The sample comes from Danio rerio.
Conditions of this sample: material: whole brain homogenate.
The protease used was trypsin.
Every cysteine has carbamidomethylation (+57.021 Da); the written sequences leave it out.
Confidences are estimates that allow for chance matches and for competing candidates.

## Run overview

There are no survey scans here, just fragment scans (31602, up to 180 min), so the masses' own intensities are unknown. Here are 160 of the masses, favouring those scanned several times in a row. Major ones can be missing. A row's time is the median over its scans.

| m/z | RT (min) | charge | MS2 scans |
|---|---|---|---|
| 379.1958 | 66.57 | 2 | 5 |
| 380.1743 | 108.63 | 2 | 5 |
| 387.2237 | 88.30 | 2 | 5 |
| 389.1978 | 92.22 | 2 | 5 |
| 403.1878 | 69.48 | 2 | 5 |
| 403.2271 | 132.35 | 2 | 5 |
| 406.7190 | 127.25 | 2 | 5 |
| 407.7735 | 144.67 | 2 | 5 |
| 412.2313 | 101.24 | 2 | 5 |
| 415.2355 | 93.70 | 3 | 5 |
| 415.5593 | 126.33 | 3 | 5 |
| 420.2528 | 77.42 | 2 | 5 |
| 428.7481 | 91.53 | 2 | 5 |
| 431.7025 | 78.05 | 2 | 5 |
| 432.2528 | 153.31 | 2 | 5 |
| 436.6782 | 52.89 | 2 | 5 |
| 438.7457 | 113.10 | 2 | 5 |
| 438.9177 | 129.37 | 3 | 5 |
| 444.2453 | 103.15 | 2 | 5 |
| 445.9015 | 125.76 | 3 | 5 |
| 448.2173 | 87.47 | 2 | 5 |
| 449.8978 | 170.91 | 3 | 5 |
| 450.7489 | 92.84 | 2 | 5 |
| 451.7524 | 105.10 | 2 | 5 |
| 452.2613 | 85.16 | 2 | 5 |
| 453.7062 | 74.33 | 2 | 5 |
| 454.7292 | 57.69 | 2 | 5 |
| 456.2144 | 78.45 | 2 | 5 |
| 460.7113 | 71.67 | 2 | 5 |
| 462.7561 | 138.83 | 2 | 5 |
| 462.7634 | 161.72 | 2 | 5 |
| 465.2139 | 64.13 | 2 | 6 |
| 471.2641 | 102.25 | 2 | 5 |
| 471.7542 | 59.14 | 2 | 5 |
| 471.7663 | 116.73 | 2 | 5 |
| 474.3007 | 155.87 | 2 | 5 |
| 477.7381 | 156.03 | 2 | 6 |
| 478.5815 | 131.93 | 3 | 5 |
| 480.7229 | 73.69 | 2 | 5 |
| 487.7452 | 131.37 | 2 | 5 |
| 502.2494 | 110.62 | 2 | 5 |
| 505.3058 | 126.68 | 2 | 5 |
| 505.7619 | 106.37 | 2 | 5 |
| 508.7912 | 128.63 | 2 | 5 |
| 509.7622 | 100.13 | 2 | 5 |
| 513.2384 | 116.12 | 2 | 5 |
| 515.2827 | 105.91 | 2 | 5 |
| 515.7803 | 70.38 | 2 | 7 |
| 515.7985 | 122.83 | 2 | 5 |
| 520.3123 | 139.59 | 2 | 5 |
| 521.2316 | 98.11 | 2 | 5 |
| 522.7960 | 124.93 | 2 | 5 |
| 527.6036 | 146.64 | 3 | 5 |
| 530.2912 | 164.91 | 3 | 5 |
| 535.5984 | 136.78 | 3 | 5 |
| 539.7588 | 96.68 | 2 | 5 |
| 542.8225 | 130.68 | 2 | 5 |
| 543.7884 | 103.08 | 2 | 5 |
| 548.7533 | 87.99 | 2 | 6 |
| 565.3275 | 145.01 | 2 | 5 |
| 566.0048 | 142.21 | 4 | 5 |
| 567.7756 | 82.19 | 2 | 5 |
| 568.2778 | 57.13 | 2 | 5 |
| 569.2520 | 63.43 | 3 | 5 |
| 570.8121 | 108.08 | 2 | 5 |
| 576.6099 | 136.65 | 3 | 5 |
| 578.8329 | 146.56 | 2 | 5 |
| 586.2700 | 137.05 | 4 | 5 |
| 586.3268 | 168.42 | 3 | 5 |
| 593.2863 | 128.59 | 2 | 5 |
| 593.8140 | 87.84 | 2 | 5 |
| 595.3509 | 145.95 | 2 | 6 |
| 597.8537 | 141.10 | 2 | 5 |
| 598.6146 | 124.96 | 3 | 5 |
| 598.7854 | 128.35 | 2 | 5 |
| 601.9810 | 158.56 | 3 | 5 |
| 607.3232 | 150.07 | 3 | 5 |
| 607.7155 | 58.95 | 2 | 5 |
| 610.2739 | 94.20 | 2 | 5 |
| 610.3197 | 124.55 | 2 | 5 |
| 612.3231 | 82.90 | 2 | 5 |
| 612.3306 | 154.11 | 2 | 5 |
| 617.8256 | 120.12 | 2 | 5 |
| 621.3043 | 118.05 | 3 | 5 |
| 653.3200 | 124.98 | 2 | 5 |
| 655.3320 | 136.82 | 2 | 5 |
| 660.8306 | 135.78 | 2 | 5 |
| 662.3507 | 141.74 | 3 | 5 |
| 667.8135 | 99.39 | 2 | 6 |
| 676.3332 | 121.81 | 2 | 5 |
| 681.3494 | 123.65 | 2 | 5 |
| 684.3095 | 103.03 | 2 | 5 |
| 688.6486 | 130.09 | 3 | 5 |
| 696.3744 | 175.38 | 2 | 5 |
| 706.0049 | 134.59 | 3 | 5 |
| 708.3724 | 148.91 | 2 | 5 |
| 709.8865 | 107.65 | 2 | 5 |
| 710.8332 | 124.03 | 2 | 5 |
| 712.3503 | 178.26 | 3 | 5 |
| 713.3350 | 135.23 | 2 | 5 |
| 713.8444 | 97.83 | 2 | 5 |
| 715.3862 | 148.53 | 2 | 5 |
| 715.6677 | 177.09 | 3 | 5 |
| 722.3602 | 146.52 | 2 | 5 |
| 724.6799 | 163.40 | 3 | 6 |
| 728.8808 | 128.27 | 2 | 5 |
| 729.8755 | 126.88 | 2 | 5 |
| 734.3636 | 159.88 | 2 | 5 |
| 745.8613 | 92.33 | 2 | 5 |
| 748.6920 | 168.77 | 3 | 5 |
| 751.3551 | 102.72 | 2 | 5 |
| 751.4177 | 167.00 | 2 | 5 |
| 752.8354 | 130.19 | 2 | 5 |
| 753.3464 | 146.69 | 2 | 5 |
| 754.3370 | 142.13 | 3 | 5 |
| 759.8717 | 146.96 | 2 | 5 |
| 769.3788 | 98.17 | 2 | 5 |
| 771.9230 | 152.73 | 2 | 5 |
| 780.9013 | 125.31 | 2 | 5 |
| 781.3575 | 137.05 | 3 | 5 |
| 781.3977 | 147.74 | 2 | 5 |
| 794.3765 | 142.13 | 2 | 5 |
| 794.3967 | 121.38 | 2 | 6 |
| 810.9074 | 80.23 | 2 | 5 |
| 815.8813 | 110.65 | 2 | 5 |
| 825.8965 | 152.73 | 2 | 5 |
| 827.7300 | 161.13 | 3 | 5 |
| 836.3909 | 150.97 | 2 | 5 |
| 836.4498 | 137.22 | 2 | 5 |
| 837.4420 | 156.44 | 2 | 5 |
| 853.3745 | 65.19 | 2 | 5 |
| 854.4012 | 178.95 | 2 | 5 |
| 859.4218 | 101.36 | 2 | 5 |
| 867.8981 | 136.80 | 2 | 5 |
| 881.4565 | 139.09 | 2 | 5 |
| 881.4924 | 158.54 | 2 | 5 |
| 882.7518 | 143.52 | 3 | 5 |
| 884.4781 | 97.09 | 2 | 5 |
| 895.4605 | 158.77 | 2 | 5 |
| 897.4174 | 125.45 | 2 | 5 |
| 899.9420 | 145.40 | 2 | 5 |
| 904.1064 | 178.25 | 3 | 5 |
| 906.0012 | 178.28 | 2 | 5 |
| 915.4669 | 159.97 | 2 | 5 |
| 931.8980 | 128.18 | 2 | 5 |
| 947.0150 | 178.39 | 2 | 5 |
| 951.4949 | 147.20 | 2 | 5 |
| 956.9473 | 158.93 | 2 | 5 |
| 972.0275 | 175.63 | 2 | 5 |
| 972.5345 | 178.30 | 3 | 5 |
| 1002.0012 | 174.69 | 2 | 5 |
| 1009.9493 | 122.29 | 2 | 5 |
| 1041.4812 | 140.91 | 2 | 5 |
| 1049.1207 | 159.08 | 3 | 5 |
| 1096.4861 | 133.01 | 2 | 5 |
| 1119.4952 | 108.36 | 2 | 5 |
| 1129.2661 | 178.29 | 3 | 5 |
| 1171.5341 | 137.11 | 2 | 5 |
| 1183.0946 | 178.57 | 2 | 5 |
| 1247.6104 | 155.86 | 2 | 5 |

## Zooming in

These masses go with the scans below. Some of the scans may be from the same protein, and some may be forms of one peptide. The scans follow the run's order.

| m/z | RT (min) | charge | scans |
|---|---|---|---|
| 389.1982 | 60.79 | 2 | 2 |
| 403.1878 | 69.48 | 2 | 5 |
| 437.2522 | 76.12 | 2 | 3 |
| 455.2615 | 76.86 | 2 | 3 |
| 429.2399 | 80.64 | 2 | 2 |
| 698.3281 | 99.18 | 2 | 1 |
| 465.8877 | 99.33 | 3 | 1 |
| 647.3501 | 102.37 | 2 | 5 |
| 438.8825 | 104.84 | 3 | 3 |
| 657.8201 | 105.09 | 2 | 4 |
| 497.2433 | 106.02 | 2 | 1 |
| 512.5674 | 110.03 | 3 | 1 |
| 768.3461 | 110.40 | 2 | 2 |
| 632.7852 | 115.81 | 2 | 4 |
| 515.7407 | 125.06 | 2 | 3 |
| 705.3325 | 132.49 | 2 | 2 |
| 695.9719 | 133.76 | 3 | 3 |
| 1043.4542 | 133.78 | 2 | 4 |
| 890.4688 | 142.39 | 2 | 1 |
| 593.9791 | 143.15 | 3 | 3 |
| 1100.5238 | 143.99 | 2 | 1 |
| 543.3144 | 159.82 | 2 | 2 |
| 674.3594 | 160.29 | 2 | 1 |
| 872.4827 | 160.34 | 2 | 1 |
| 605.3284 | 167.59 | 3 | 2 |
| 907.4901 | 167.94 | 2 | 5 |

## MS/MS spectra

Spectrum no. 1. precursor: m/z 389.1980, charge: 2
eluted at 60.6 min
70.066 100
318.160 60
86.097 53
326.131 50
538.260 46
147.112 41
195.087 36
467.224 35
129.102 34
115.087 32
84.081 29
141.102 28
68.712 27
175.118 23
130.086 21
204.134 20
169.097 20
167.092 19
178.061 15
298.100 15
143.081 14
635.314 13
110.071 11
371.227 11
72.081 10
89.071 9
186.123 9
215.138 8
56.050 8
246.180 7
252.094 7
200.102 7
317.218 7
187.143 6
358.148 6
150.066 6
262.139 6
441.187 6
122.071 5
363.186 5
Annotation:
ion	m/z
y1 +R	175.118
y3 +YE	467.224
y4 +A	538.260
y5 +P	635.314
y5^2	318.160
b2 +AA	143.081
a2	115.087
P immonium	70.066
Ranked matches:
- AAPAYER (almost certain)

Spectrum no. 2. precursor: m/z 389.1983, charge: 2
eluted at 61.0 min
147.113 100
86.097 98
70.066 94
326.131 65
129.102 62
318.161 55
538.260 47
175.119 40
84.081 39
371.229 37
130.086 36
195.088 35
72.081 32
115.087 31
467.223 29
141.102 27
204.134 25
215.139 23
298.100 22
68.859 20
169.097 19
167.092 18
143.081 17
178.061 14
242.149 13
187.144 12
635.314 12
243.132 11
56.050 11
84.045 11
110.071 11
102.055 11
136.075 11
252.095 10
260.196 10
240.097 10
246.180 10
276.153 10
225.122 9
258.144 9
The same precursor as scan 1 and at about the same time. Shared peaks include scan 1's b2, y1, y3, y4, y5 and y5^2.
Annotation:
ion	m/z
y1 +R	175.119
y3 +YE	467.223
y4 +A	538.260
y5 +P	635.314
y5^2	318.161
b2 +AA	143.081
a2	115.087
P immonium	70.066
E-H2O immonium	84.045
E immonium	102.055
Y immonium	136.075
Ranked matches:
- AAPAYER (almost certain)

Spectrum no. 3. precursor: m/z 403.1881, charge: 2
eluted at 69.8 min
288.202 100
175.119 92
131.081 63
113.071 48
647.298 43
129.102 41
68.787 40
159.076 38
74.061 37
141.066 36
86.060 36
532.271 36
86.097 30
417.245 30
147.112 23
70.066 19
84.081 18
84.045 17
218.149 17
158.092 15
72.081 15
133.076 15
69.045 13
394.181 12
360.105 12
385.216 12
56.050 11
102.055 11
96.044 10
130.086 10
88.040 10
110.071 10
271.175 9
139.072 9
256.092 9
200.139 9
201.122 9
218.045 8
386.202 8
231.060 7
Annotation:
ion	m/z
y1 +R	175.119
y2 +L	288.202
y3 +E	417.245
y4 +D	532.271
y5 +D	647.298
b2 +GT	159.076
y1-NH3	158.092
y2-NH3	271.175
b2-H2O	141.066
b3-H2O	256.092
a2	131.081
parent-H2O^2	394.181
int. DD	231.060
int. DDE	360.105
T immonium	74.061
E-H2O immonium	84.045
L/I immonium	86.097
D immonium	88.040
E immonium	102.055
Ranked matches:
- GTDDELR (highly likely)

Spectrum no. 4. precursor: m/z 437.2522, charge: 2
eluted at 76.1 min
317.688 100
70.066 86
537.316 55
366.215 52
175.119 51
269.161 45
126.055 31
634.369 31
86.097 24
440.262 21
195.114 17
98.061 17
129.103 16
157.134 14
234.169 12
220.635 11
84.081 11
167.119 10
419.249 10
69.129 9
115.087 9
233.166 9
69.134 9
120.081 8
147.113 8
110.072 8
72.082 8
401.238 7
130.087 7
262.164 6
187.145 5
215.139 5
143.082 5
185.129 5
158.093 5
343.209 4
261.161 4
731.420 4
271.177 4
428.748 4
Annotation:
ion	m/z
y1 +R	175.119
y3 +PA	343.209
y4 +P	440.262
y4^2	220.635
y5 +P	537.316
y5^2	269.161
y6 +P	634.369
y6^2	317.688
y7 +P	731.420
y7^2	366.215
b2 +AA	143.082
y1-NH3	158.093
a2	115.087
int. PP-CO	167.119
int. PP	195.114
P immonium	70.066
Ranked matches:
- AAPPPPPAR (almost certain)

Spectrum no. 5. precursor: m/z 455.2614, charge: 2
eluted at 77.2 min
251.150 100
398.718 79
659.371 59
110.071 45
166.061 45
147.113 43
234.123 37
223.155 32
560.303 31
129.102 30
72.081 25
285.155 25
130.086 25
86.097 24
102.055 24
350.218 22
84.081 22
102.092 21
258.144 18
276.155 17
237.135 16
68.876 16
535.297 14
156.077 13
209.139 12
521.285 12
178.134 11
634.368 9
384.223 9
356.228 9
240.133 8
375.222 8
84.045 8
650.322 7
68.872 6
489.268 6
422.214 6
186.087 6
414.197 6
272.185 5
Annotation:
ion	m/z
y1 +K	147.113
y2 +E	276.155
y3 +V	375.222
y4 +N	489.268
y5 +A	560.303
y6 +V	659.371
y7^2 +H	398.718
b2 +LH	251.150
b3 +V	350.218
b5 +AN	535.297
b6 +V	634.368
y1-H2O	129.102
y1-NH3	130.086
y2-H2O	258.144
a2	223.155
int. AN	186.087
int. HV-CO	209.139
int. HV	237.135
int. VAN	285.155
int. VANV	384.223
int. ANVE	414.197
int. HVAN	422.214
V immonium	72.081
E-H2O immonium	84.045
K-NH3 immonium	84.081
L/I immonium	86.097
E immonium	102.055
H immonium	110.071
Ranked matches:
- LHVANVEK (almost certain)

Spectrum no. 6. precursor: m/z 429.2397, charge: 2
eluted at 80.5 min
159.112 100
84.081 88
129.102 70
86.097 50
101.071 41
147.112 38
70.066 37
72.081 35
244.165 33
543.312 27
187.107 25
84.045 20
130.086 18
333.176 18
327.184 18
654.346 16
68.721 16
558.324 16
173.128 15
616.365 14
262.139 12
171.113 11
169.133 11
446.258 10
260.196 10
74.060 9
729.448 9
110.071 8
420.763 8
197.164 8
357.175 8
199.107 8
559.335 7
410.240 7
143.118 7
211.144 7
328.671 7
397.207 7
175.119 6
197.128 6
Annotation:
ion	m/z
y1 +K	147.112
y2 +D	262.139
y3 +A	333.176
y4 +L	446.258
y5 +P	543.312
b2 +SV	187.107
y1-H2O	129.102
y1-NH3	130.086
y6-NH3	654.346
y6-H2O^2	327.184
a2	159.112
int. PL	211.144
int. PLAD	397.207
int. QPLA	410.240
P immonium	70.066
V immonium	72.081
Q-NH3 immonium	84.045
K-NH3 immonium	84.081
L/I immonium	86.097
Q immonium	101.071
Ranked matches:
- SVQPLADK (almost certain)

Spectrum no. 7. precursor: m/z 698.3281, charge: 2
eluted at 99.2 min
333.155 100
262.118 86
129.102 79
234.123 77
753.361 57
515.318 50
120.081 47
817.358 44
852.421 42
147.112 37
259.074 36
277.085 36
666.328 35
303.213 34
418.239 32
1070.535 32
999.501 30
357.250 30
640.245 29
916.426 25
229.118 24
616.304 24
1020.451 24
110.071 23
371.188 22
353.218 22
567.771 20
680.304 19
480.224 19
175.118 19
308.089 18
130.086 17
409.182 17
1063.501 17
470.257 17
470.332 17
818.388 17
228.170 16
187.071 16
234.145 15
Annotation:
ion	m/z
y1 +K	147.112
y2 +R	303.213
y3 +D	418.239
y5 +M[+15.9949]D	680.304
y6 +H	817.358
y6^2	409.182
y7 +V	916.426
y8 +F	1063.501
y9^2 +A	567.771
b2 +NF	262.118
b3 +A	333.155
b4 +F	480.224
y1-H2O	129.102
y1-NH3	130.086
y5-CH4SO	616.304
y6-CH4SO	753.361
y8-CH4SO	999.501
y9-CH4SO	1070.535
a2	234.123
parent-CH4SO^2	666.328
H immonium	110.071
F immonium	120.081
Ranked matches:
- NFAFVHM[+15.9949]DDRK (almost certain)

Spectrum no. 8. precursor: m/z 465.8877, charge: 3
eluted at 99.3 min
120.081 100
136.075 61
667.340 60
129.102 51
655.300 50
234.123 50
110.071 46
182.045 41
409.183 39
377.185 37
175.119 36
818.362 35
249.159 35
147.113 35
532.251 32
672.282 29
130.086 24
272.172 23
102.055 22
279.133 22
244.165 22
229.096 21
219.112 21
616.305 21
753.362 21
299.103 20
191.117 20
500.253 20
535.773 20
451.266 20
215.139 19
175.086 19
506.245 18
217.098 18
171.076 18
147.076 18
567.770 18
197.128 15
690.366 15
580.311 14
Same neutral mass as scan 7, at another charge and at about the same time. Recurring here: scan 7's y1, y6^2 and y9^2.
Annotation:
ion	m/z
y1 +K	147.113
y6^2	409.183
y8^2 +FV	532.251
y9^2 +A	567.770
y1-H2O	129.102
y1-NH3	130.086
y5-CH4SO	616.305
y6-CH4SO	753.362
y6-CH4SO^2	377.185
y8-CH4SO^2	500.253
y9-CH4SO^2	535.773
a2	234.123
H immonium	110.071
F immonium	120.081
Ranked matches:
- NFAFVHM[+15.9949]DDRK (highly likely)

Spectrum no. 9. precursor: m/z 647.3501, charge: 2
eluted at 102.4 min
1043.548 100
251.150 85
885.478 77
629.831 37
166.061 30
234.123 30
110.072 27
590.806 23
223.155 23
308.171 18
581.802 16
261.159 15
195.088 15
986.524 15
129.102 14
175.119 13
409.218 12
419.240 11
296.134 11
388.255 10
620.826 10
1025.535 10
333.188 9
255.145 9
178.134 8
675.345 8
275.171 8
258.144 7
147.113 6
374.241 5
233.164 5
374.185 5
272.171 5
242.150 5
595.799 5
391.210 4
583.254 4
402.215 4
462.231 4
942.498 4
Annotation:
ion	m/z
y1 +R	175.119
y3 +AS	333.188
y4 +E	462.231
y6 +NV	675.345
y8 +PI	885.478
y9 +T	986.524
y10 +G	1043.548
y11^2 +H	590.806
b2 +LH	251.150
b3 +G	308.171
b4 +T	409.218
y10-H2O	1025.535
y11-H2O^2	581.802
b4-H2O	391.210
a2	223.155
int. HG	195.088
int. HGT	296.134
H immonium	110.072
Ranked matches:
- LHGTPINVEASR (almost certain)

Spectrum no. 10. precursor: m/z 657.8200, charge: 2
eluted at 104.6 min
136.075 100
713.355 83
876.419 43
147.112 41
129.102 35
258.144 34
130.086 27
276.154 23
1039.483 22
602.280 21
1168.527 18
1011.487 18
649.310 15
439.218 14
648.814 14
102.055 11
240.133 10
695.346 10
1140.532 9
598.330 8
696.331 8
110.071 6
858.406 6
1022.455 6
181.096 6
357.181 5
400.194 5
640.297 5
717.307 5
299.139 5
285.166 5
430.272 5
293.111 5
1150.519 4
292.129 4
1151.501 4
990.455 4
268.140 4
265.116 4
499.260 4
Annotation:
ion	m/z
y1 +K	147.112
y2 +E	276.154
y3 +Y	439.218
y4 +Y	602.280
y5 +D	717.307
b2 +QR	285.166
b3 +D	400.194
b4 +V	499.260
b5 +V	598.330
b6 +D	713.355
b6^2	357.181
b7 +Y	876.419
b8 +Y	1039.483
b9 +E	1168.527
y1-H2O	129.102
y1-NH3	130.086
y2-H2O	258.144
b2-NH3	268.140
b6-H2O	695.346
b6-NH3	696.331
b7-H2O	858.406
b8-NH3	1022.455
b9-H2O	1150.519
b9-NH3	1151.501
a8	1011.487
a9	1140.532
parent-H2O^2	648.814
parent-NH3^2	649.310
int. YE-CO	265.116
int. YE	293.111
E immonium	102.055
Y immonium	136.075
Ranked matches:
- QRDVVDYYEK (almost certain)

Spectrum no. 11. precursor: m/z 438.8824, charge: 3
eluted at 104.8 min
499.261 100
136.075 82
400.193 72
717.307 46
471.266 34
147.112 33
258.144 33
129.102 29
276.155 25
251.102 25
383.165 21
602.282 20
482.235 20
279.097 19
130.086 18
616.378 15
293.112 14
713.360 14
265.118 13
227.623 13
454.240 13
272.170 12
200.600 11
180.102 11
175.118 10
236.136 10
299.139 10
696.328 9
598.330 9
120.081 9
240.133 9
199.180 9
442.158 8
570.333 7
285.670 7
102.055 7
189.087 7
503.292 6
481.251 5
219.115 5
Same neutral mass as scan 10, at another charge and at about the same time. Recurring here: that scan's b3, b4, b5, b6, y1, y2, y4 and y5.
Annotation:
ion	m/z
y1 +K	147.112
y2 +E	276.155
y4 +YY	602.282
y5 +D	717.307
b3 +QRD	400.193
b3^2	200.600
b4 +V	499.261
b5 +V	598.330
b6 +D	713.360
y1-H2O	129.102
y1-NH3	130.086
y2-H2O	258.144
b3-NH3	383.165
b4-H2O	481.251
b4-NH3	482.235
b6-NH3	696.328
a4	471.266
a5	570.333
int. DY-CO	251.102
int. YE-CO	265.118
int. DY	279.097
int. YE	293.112
int. DYY	442.158
E immonium	102.055
Y immonium	136.075
Ranked matches:
- QRDVVDYYEK (almost certain)

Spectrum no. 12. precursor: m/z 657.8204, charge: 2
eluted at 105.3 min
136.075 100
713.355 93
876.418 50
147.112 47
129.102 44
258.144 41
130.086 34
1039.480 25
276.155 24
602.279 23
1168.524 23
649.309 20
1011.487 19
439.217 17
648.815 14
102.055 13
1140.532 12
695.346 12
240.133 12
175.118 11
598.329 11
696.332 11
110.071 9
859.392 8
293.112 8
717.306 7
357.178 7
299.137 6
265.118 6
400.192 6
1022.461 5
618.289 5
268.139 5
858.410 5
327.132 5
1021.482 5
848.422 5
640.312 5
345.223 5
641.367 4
The same precursor as scan 10. Shared peaks include that scan's b7, b8, b9, y1, y2, y3, y4 and y5.
Annotation:
ion	m/z
y1 +K	147.112
y2 +E	276.155
y3 +Y	439.217
y4 +Y	602.279
y5 +D	717.306
b3 +QRD	400.192
b5 +VV	598.329
b6 +D	713.355
b6^2	357.178
b7 +Y	876.418
b8 +Y	1039.480
b9 +E	1168.524
y1-H2O	129.102
y1-NH3	130.086
y2-H2O	258.144
b2-NH3	268.139
b6-H2O	695.346
b6-NH3	696.332
b7-H2O	858.410
b7-NH3	859.392
b8-NH3	1022.461
a7	848.422
a8	1011.487
a9	1140.532
parent-H2O^2	648.815
parent-NH3^2	649.309
int. YE-CO	265.118
int. YE	293.112
int. YY-CO	299.137
int. YY	327.132
E immonium	102.055
Y immonium	136.075
Ranked matches:
- QRDVVDYYEK (almost certain)

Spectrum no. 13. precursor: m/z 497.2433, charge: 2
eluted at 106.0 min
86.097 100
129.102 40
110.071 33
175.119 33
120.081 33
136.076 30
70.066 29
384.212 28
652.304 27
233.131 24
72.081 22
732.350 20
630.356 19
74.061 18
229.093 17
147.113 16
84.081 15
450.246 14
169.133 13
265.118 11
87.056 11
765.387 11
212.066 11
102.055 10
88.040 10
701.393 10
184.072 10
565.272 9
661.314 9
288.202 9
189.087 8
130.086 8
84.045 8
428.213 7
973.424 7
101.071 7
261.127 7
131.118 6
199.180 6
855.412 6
Annotation:
ion	m/z
y1 +R	175.119
y3 +FQ	450.246
y4 +D	565.272
y5 +S	652.304
y6 +L	765.387
b2 +NN	229.093
b2-NH3	212.066
a1	87.056
Q-NH3 immonium	84.045
L/I immonium	86.097
D immonium	88.040
Q immonium	101.071
F immonium	120.081
Ranked matches:
- NNLSDFQR (almost certain)

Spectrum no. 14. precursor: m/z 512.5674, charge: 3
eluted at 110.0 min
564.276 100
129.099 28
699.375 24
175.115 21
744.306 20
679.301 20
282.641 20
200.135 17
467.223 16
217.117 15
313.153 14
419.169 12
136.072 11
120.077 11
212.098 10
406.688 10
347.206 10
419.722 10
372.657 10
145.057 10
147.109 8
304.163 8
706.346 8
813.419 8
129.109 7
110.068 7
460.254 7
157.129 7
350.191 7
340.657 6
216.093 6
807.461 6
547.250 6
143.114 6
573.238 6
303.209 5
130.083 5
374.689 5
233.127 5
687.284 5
Annotation:
ion	m/z
y2 +ER	304.163
y3 +Y	467.223
y4 +P	564.276
y4^2	282.641
y5 +D	679.301
b3 +DRM[+15.9949]	419.169
b5 +PG	573.238
b6 +N	687.284
b7 +G	744.306
b7^2	372.657
y4-NH3	547.250
Ranked matches:
- DRM[+15.9949]PGNGLDPYER (almost certain)

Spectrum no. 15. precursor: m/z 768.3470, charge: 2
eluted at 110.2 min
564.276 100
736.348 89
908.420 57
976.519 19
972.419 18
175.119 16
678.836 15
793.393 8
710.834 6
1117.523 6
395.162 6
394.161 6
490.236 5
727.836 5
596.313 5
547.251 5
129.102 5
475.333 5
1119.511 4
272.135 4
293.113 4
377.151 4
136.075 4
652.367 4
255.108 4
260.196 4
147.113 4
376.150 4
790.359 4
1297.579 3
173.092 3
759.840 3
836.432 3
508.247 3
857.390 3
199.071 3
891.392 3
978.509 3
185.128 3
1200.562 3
Annotation:
ion	m/z
y1 +R	175.119
y4 +PYE	564.276
y10	1117.523
y12^2 +RM[+15.9949]	710.834
b2 +DR	272.135
b8	857.390
b9 +D	972.419
y4-NH3	547.251
y11-CH4SO	1200.562
y12-CH4SO^2	678.836
b2-NH3	255.108
b8-CH4SO	793.393
b9-CH4SO	908.420
b12-CH4SO	1297.579
parent-CH4SO^2	736.348
parent-NH3^2	759.840
int. DPY	376.150
Y immonium	136.075
Ranked matches:
- DRM[+15.9949]PGNGLDPYER (almost certain)

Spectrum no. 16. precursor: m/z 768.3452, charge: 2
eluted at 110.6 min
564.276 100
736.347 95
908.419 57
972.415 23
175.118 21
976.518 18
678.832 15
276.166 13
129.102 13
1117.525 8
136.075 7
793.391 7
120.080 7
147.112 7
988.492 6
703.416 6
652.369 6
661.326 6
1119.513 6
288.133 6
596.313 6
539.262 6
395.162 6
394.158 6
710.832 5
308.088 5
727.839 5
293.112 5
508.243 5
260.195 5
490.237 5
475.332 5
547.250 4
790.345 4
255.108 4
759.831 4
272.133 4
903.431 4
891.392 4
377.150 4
Same precursor as scan 15 and at about the same time. The peaks in common include that scan's b2, b9, y1, y4, y10 and y12^2.
Annotation:
ion	m/z
y1 +R	175.118
y4 +PYE	564.276
y10	1117.525
y12^2 +RM[+15.9949]	710.832
b2 +DR	272.133
b9	972.415
y4-NH3	547.250
y12-CH4SO^2	678.832
b2-NH3	255.108
b8-CH4SO	793.391
b9-CH4SO	908.419
parent-CH4SO^2	736.347
parent-NH3^2	759.831
Y immonium	136.075
Ranked matches:
- DRM[+15.9949]PGNGLDPYER (highly likely)

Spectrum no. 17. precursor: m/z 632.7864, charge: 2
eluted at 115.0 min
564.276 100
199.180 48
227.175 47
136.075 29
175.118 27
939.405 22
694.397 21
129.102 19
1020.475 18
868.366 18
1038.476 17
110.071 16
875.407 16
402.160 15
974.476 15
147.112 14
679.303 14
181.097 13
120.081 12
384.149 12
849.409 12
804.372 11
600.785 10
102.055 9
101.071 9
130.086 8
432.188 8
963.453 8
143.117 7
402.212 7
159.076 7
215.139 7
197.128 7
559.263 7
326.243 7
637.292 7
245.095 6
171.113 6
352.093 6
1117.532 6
Against scan 16, this peptide measures about 271.12 Da lighter. The peaks in common include that scan's y1, y4 and y10.
Annotation:
ion	m/z
y1 +R	175.118
y4 +PYE	564.276
y5 +D	679.303
y7 +GL	849.409
y8 +N	963.453
y9 +G	1020.475
y10 +P	1117.532
y10^2	559.263
b2 +M[+15.9949]P	245.095
b2-CH4SO	181.097
b7-CH4SO	637.292
parent-CH4SO^2	600.785
E immonium	102.055
Y immonium	136.075
Ranked matches:
- M[+15.9949]PGNGLDPYER (almost certain)
Another precursor seems to contribute: ILVAGDTM[+15.9949]DSVK, charge 2, m/z 632.83; its peaks: y1 147.112, b2 227.175, b3 326.243, y8 868.366, y9 939.405, y10 1038.476

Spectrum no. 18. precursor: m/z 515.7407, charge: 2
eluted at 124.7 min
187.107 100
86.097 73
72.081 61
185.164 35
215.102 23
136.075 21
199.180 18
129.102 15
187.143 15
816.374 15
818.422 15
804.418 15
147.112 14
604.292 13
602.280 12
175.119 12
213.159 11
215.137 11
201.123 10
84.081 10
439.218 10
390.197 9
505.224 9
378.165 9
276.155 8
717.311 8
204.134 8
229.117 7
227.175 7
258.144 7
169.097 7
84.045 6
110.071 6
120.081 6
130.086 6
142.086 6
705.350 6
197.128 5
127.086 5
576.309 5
Against scan 11, the neutral mass is about 284.16 Da lighter. Shared peaks include scan 11's y1, y2, y4 and y5. Shifted by that mass: scan 11's b4 to 215.102 (b2 here).
Annotation:
ion	m/z
y1 +K	147.112
y2 +E	276.155
y3 +Y	439.218
y4 +Y	602.280
y5 +D	717.311
y6 +V	816.374
b2 +DV	215.102
y1-H2O	129.102
y1-NH3	130.086
y2-H2O	258.144
a2	187.107
int. VDY	378.165
V immonium	72.081
E-H2O immonium	84.045
K-NH3 immonium	84.081
Y immonium	136.075
Ranked matches:
- DVVDYYEK (almost certain)
Another precursor seems to contribute: VLTLVDGEGK, charge 2, m/z 515.79; its peaks: y2 204.134, b2 213.159, y4 390.197, y5 505.224, y6 604.292, y8 818.422

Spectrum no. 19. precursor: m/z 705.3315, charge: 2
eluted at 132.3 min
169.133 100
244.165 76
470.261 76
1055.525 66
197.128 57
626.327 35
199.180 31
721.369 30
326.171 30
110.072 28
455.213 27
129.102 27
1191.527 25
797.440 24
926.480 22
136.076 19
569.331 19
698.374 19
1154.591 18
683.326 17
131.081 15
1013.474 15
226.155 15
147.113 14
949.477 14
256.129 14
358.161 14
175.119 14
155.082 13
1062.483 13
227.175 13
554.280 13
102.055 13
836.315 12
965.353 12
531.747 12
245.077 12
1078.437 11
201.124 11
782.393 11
Annotation:
ion	m/z
b2 +LL	227.175
b4 +DQ	470.261
b6 +HN	721.369
b9 +PED	1062.483
b9^2	531.747
b10 +E	1191.527
y2-H2O	201.124
a2	199.180
int. DEL	358.161
E immonium	102.055
H immonium	110.072
Ranked matches:
- LLDQHNPEDELS (highly likely)

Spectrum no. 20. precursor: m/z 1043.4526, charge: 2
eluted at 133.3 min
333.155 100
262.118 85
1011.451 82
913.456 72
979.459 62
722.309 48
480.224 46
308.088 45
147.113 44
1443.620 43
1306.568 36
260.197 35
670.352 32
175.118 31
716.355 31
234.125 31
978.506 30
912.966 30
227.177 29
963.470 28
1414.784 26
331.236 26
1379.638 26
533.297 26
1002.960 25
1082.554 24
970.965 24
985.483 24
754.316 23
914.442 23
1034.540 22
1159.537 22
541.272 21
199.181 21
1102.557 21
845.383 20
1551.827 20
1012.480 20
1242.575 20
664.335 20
Annotation:
ion	m/z
y1 +K	147.113
y2 +I	260.197
y3 +A	331.236
y6 +AM[+15.9949]D	664.335
y13^2	754.316
b2 +NF	262.118
b3 +A	333.155
b4 +F	480.224
b6 +VH	716.355
y12-CH4SO	1306.568
y13-CH4SO	1443.620
y13-CH4SO^2	722.309
b7-H2O	845.383
a2	234.125
parent-CH4SO^2	1011.451
Ranked matches:
- NFAFVHM[+15.9949]NNSDEAM[+15.9949]DAIK (almost certain)

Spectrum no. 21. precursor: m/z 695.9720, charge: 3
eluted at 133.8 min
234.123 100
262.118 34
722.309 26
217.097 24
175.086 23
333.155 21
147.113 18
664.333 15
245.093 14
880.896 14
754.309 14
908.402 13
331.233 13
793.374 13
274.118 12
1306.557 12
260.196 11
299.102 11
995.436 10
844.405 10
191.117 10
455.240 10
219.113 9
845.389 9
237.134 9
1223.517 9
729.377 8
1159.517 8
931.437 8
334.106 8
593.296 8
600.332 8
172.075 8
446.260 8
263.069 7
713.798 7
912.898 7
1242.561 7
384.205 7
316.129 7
Same neutral mass as scan 20, at another charge. Shared peaks include that scan's b2, b3, y1, y2, y3, y6 and y13^2.
Annotation:
ion	m/z
y1 +K	147.113
y2 +I	260.196
y3 +A	331.233
y4 +D	446.260
y5 +M[+15.9949]	593.296
y6 +A	664.333
y7 +E	793.374
y8 +D	908.402
y9 +S	995.436
y11 +NN	1223.517
y13^2 +HM[+15.9949]	754.309
y16^2 +AFV	912.898
b2 +NF	262.118
b3 +A	333.155
y6-CH4SO	600.332
y7-CH4SO	729.377
y8-CH4SO	844.405
y9-CH4SO	931.437
y11-CH4SO	1159.517
y12-CH4SO	1306.557
y13-CH4SO^2	722.309
y16-CH4SO^2	880.896
b2-NH3	245.093
b3-NH3	316.129
a2	234.123
int. FA-CO	191.117
int. FA	219.113
int. VH	237.134
int. M[+15.9949]D	263.069
int. AM[+15.9949]D	334.106
int. FVH	384.205
int. AFVH	455.240
Ranked matches:
- NFAFVHM[+15.9949]NNSDEAM[+15.9949]DAIK (almost certain)

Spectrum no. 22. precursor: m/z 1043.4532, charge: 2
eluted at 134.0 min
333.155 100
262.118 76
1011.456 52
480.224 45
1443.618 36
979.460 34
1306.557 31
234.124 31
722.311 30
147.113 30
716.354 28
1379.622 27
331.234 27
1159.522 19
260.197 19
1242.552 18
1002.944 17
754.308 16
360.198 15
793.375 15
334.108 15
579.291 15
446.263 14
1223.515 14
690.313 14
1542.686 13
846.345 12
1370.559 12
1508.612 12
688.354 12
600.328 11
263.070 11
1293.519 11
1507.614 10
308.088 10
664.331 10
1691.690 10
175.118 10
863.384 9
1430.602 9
Same precursor as scan 20. Shared peaks include that scan's b3, b4, b6, y1, y2, y3, y6 and y13^2.
Annotation:
ion	m/z
y1 +K	147.113
y2 +I	260.197
y3 +A	331.234
y4 +D	446.263
y6 +AM[+15.9949]	664.331
y7 +E	793.375
y11	1223.515
y12 +M[+15.9949]	1370.559
y13 +H	1507.614
y13^2	754.308
b2 +NF	262.118
b3 +A	333.155
b4 +F	480.224
b5 +V	579.291
b6 +H	716.354
b7 +M[+15.9949]	863.384
b11	1293.519
y11-CH4SO	1159.522
y12-CH4SO	1306.557
y13-CH4SO	1443.618
y13-CH4SO^2	722.311
y14-CH4SO	1542.686
a2	234.124
a6	688.354
parent-CH4SO^2	1011.456
int. M[+15.9949]D	263.070
int. AM[+15.9949]D	334.108
y13+i	1508.612
Ranked matches:
- NFAFVHM[+15.9949]NNSDEAM[+15.9949]DAIK (almost certain)

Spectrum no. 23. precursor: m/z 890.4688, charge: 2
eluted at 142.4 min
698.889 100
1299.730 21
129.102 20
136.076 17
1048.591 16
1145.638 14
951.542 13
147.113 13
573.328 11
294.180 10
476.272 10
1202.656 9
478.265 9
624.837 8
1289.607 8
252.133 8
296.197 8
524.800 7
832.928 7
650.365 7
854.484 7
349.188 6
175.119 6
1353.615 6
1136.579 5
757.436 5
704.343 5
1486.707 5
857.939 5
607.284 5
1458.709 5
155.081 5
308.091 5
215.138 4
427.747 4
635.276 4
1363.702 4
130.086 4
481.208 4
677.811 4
Annotation:
ion	m/z
y1 +R	175.119
y7	757.436
y8 +P	854.484
y8^2	427.747
y9 +P	951.542
y9^2	476.272
y10 +P	1048.591
y10^2	524.800
y11 +P	1145.638
y11^2	573.328
y12 +G	1202.656
y13 +P	1299.730
y13^2	650.365
y14^2 +P	698.889
b4	481.208
b6 +PG	635.276
a6	607.284
int. PG	155.081
int. PPG	252.133
int. PPGP	349.188
Y immonium	136.076
Ranked matches:
- YGYPPGPPPPPPPPPPR (almost certain)

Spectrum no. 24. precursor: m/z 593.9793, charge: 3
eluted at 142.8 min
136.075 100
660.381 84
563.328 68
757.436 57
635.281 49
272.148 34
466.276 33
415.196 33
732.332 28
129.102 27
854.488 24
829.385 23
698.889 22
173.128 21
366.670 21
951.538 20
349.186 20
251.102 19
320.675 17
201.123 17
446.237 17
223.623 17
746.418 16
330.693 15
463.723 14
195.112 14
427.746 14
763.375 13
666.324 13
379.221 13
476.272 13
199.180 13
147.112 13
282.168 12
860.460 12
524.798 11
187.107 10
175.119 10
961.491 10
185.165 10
Same neutral mass as scan 23, at another charge and at about the same time. The peaks in common include scan 23's y1, y7, y8, y8^2, y9, y9^2, y10^2 and y14^2.
Annotation:
ion	m/z
y1 +R	175.119
y4 +PPP	466.276
y5 +P	563.328
y5^2	282.168
y6 +P	660.381
y6^2	330.693
y7 +P	757.436
y7^2	379.221
y8 +P	854.488
y8^2	427.746
y9 +P	951.538
y9^2	476.272
y10^2 +P	524.798
y14^2	698.889
b6	635.281
b7 +P	732.332
b8 +P	829.385
int. PP	195.112
int. PPGP	349.186
int. GYPP	415.196
int. PPGPP	446.237
Y immonium	136.075
Ranked matches:
- YGYPPGPPPPPPPPPPR (almost certain)

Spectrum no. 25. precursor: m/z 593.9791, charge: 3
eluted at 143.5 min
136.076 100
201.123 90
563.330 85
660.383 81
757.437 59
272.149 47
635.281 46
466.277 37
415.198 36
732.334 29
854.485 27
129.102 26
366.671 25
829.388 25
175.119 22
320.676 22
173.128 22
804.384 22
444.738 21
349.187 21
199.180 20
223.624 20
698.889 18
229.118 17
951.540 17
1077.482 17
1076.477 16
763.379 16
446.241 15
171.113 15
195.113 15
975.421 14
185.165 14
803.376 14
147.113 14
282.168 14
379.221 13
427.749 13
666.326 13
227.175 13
The same precursor as scan 24. Recurring here: scan 24's y5^2, y6, y7, y7^2, y8, y8^2, y9 and y14^2.
Annotation:
ion	m/z
y1 +R	175.119
y4 +PPP	466.277
y5 +P	563.330
y5^2	282.168
y6 +P	660.383
y7 +P	757.437
y7^2	379.221
y8 +P	854.485
y8^2	427.749
y9 +P	951.540
y14^2	698.889
b6	635.281
b7 +P	732.334
b8 +P	829.388
int. PP	195.113
int. PPGP	349.187
int. GYPP	415.198
int. PPGPP	446.241
Y immonium	136.076
Ranked matches:
- YGYPPGPPPPPPPPPPR (almost certain)

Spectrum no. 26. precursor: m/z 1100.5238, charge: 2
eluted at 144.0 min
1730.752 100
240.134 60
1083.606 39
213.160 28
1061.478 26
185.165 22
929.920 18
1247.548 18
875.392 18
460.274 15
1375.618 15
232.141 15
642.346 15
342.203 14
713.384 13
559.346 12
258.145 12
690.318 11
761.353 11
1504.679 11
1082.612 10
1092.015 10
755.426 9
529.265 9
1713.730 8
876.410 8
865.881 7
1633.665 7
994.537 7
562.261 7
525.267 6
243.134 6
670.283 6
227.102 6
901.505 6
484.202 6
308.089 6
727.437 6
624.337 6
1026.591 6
Annotation:
ion	m/z
y2 +GR	232.141
y5 +NSE	562.261
y6 +Q	690.318
y7 +A	761.353
y8 +N	875.392
y9 +W	1061.478
y10 +W	1247.548
y11 +Q	1375.618
y14 +PEE	1730.752
y14^2	865.881
y15^2 +K	929.920
b2 +VL	213.160
b3 +E	342.203
y14-NH3	1713.730
a2	185.165
parent-NH3^2	1092.015
int. PE	227.102
int. EK-H2O	240.134
int. LE	243.134
int. EK	258.145
int. PEEQ	484.202
int. PEEQW	670.283
Ranked matches:
- VLEKPEEQWWNAQNSEGR (almost certain)

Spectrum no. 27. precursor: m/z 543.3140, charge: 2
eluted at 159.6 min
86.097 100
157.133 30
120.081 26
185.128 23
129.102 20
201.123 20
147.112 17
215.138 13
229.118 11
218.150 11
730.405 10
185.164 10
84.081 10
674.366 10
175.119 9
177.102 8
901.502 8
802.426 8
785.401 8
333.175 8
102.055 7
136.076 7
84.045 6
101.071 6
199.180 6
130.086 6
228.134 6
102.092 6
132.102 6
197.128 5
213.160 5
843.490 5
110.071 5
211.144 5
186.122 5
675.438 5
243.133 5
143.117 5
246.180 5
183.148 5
Annotation:
ion	m/z
y1 +K	147.112
y2 +A	218.150
y3 +D	333.175
y6 +DLL	674.366
y7 +Q	802.426
y8 +V	901.502
b2 +AL	185.128
y1-H2O	129.102
y1-NH3	130.086
y2-NH3	201.123
y7-NH3	785.401
a2	157.133
int. LV-CO	185.164
int. LV	213.160
int. VQ	228.134
int. DL	229.118
Q-NH3 immonium	84.045
K-NH3 immonium	84.081
L/I immonium	86.097
Q immonium	101.071
Ranked matches:
- ALVQDLLDAK (almost certain)

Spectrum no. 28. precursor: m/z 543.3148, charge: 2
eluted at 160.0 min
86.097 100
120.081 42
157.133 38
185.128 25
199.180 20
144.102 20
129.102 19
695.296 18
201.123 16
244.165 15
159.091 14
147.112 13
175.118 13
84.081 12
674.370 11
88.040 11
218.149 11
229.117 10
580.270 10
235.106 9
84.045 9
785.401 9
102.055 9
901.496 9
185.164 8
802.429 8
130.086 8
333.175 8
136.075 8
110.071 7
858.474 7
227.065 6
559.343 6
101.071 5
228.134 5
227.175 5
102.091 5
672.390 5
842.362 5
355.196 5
The same precursor as scan 27 and at about the same time. Shared peaks include that scan's b2, y1, y2, y3, y6, y7 and y8.
Annotation:
ion	m/z
y1 +K	147.112
y2 +A	218.149
y3 +D	333.175
y5 +LL	559.343
y6 +D	674.370
y7 +Q	802.429
y8 +V	901.496
b2 +AL	185.128
y1-H2O	129.102
y1-NH3	130.086
y2-NH3	201.123
y7-NH3	785.401
a2	157.133
int. LL-CO	199.180
int. LL	227.175
int. VQ	228.134
int. DL	229.117
Q-NH3 immonium	84.045
K-NH3 immonium	84.081
L/I immonium	86.097
D immonium	88.040
Q immonium	101.071
Ranked matches:
- ALVQDLLDAK (almost certain)

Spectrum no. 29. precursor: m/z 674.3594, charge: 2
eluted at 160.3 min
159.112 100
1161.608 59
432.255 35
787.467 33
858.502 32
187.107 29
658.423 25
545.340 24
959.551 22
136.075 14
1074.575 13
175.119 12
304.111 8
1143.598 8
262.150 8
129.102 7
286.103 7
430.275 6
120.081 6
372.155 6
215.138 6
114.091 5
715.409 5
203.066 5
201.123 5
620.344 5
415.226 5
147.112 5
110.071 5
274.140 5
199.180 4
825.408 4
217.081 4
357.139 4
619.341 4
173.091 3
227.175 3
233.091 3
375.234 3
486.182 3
Annotation:
ion	m/z
y1 +R	175.119
y2 +S	262.150
y3 +L	375.234
y4 +G	432.255
y5 +L	545.340
y6 +L	658.423
y7 +E	787.467
y8 +A	858.502
y9 +T	959.551
y10 +D	1074.575
y11 +S	1161.608
b2 +SV	187.107
b3 +S	274.140
y4-NH3	415.226
y11-H2O	1143.598
a2	159.112
int. TA	173.091
int. LL-CO	199.180
int. LS	201.123
int. SD	203.066
int. DT	217.081
int. LL	227.175
int. SDT-H2O	286.103
int. SDT	304.111
Ranked matches:
- SVSDTAELLGLSR (almost certain)

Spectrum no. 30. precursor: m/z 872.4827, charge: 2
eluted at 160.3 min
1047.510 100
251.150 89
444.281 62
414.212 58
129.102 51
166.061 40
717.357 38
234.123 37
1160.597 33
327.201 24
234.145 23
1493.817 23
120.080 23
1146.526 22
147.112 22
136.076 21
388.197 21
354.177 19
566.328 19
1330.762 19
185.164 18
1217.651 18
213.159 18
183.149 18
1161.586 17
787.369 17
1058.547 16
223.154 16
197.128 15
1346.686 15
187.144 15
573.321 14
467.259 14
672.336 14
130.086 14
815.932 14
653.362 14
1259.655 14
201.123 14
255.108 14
Annotation:
ion	m/z
y1 +K	147.112
y2 +S	234.145
y4 +PI	444.281
y5 +E	573.321
y11	1217.651
y13 +YL	1493.817
y14^2 +H	815.932
b2 +IH	251.150
b3 +Y	414.212
b9	1058.547
y1-H2O	129.102
y1-NH3	130.086
a2	223.154
Y immonium	136.076
Ranked matches:
- IHYLDTTTLIEPISK (almost certain)
Another precursor seems to contribute: VLNASVIPEGQFIDNK, charge 2, m/z 872.47; its peaks: b2 213.159, b3 327.201, y9 1047.510, y10 1160.597, y11 1259.655, y12 1346.686

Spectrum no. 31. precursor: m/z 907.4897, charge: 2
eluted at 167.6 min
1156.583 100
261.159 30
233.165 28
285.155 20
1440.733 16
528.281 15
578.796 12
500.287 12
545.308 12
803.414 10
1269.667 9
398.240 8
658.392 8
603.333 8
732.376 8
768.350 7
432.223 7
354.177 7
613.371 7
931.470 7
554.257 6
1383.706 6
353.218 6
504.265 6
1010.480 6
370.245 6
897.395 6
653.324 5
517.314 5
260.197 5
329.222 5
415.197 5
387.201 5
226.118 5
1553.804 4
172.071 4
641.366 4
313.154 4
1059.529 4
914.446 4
Annotation:
ion	m/z
y2 +LK	260.197
y4 +DE	504.265
y5 +V	603.333
y6 +E	732.376
y7 +A	803.414
y8 +Q	931.470
y9 +Q	1059.529
y10 +P	1156.583
y10^2	578.796
y11 +L	1269.667
y12 +N	1383.706
y13 +G	1440.733
y14 +I	1553.804
b2 +IF	261.159
b5 +IGN	545.308
b6 +L	658.392
y8-NH3	914.446
b5-NH3	528.281
b6-NH3	641.366
a2	233.165
a5	517.314
int. GN	172.071
int. PQ	226.118
int. IGN	285.155
int. PQQ	354.177
int. IGNL	398.240
int. FIGN	432.223
int. PQQAE	554.257
int. PQQAEV	653.324
Ranked matches:
- IFIGNLPQQAEVDELK (almost certain)

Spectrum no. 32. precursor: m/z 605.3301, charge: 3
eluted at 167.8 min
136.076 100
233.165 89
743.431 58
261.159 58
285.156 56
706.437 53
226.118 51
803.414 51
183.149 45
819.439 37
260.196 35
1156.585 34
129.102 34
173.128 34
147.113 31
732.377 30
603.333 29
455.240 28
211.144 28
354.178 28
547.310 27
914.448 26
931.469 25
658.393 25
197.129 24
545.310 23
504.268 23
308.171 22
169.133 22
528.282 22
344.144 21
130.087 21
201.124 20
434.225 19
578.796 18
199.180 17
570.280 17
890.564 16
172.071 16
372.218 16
The same neutral mass as scan 31, at another charge and at about the same time. Shared peaks include that scan's y2, y4, y5, y6, y7, y8, y10 and y10^2.
Annotation:
ion	m/z
y1 +K	147.113
y2 +L	260.196
y4 +DE	504.268
y5 +V	603.333
y6 +E	732.377
y7 +A	803.414
y8 +Q	931.469
y10 +PQ	1156.585
y10^2	578.796
b2 +IF	261.159
b5 +IGN	545.310
b6 +L	658.393
y1-H2O	129.102
y1-NH3	130.087
y8-NH3	914.448
y10-NH3^2	570.280
b5-NH3	528.282
a2	233.165
int. GN	172.071
int. LP-CO	183.149
int. LP	211.144
int. PQ	226.118
int. IGN	285.156
int. EVD	344.144
int. PQQ	354.178
Ranked matches:
- IFIGNLPQQAEVDELK (almost certain)

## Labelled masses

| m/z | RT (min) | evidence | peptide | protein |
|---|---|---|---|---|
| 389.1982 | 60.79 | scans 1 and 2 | AAPAYER | rbm4.3 |
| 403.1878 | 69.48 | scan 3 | GTDDELR | rbm4.3 |
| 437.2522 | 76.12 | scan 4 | AAPPPPPAR | rbm4.3 |
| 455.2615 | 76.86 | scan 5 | LHVANVEK | rbm4.3 |
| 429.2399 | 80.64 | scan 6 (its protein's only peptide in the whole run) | SVQPLADK | capzb (rests on one peptide) |
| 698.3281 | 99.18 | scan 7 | NFAFVHM[+15.9949]DDRK | rbm4.3 |
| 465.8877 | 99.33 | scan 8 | NFAFVHM[+15.9949]DDRK | rbm4.3 |
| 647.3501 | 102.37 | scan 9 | LHGTPINVEASR | rbm4.3 |
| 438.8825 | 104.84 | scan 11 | QRDVVDYYEK | rbm4.3 |
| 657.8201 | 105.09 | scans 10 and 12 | QRDVVDYYEK | rbm4.3 |
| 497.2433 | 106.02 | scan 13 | NNLSDFQR | Uncharacterized protein (A0AC58H8P6) |
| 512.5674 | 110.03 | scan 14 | DRM[+15.9949]PGNGLDPYER | rbm4.3 |
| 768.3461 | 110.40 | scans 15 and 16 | DRM[+15.9949]PGNGLDPYER | rbm4.3 |
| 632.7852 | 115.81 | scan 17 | M[+15.9949]PGNGLDPYER | rbm4.3 |
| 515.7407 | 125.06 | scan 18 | DVVDYYEK | rbm4.3 |
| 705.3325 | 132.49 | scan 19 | LLDQHNPEDELS | crk |
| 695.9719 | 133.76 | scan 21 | NFAFVHM[+15.9949]NNSDEAM[+15.9949]DAIK | rbm4.3 |
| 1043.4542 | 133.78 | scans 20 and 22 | NFAFVHM[+15.9949]NNSDEAM[+15.9949]DAIK | rbm4.3 |
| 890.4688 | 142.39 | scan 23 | YGYPPGPPPPPPPPPPR | rbm4.3 |
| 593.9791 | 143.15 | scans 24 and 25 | YGYPPGPPPPPPPPPPR | rbm4.3 |
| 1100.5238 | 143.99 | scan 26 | VLEKPEEQWWNAQNSEGR | crk |
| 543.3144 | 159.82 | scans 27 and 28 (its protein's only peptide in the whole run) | ALVQDLLDAK | si:dkey-219c3.2 (rests on one peptide) |
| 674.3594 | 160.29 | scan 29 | SVSDTAELLGLSR | Uncharacterized protein (A0AC58H8P6) |
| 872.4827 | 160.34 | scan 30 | IHYLDTTTLIEPISK | crk |
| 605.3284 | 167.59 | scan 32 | IFIGNLPQQAEVDELK | rbm4.3 |
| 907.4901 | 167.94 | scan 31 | IFIGNLPQQAEVDELK | rbm4.3 |

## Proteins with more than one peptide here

- Scans 1, 2, 3, 4, 5, 7, 8, 9, 10, 11, 12, 14, 15, 16, 17, 18, 20, 21, 22, 23, 24, 25, 31 and 32: 13 peptides of RNA-binding motif protein 4.3 (rbm4.3, Q6NXC1). These scans cover residues 4-19, 36-46, 60-71, 80-94, 111-128, 183-199, 207-223, 255-267 and 331-339 of its 341 residues.
- Scans 13 and 29: 2 peptides of Uncharacterized protein (LOC141377595, A0AC58H8P6). These scans cover residues 5-12 and 24-36 of its 106 residues.
- Scans 19, 26 and 30: 3 peptides of Adapter molecule crk (crk, Q6DEM2). These scans cover residues 99-113, 162-179 and 300-311 of its 311 residues.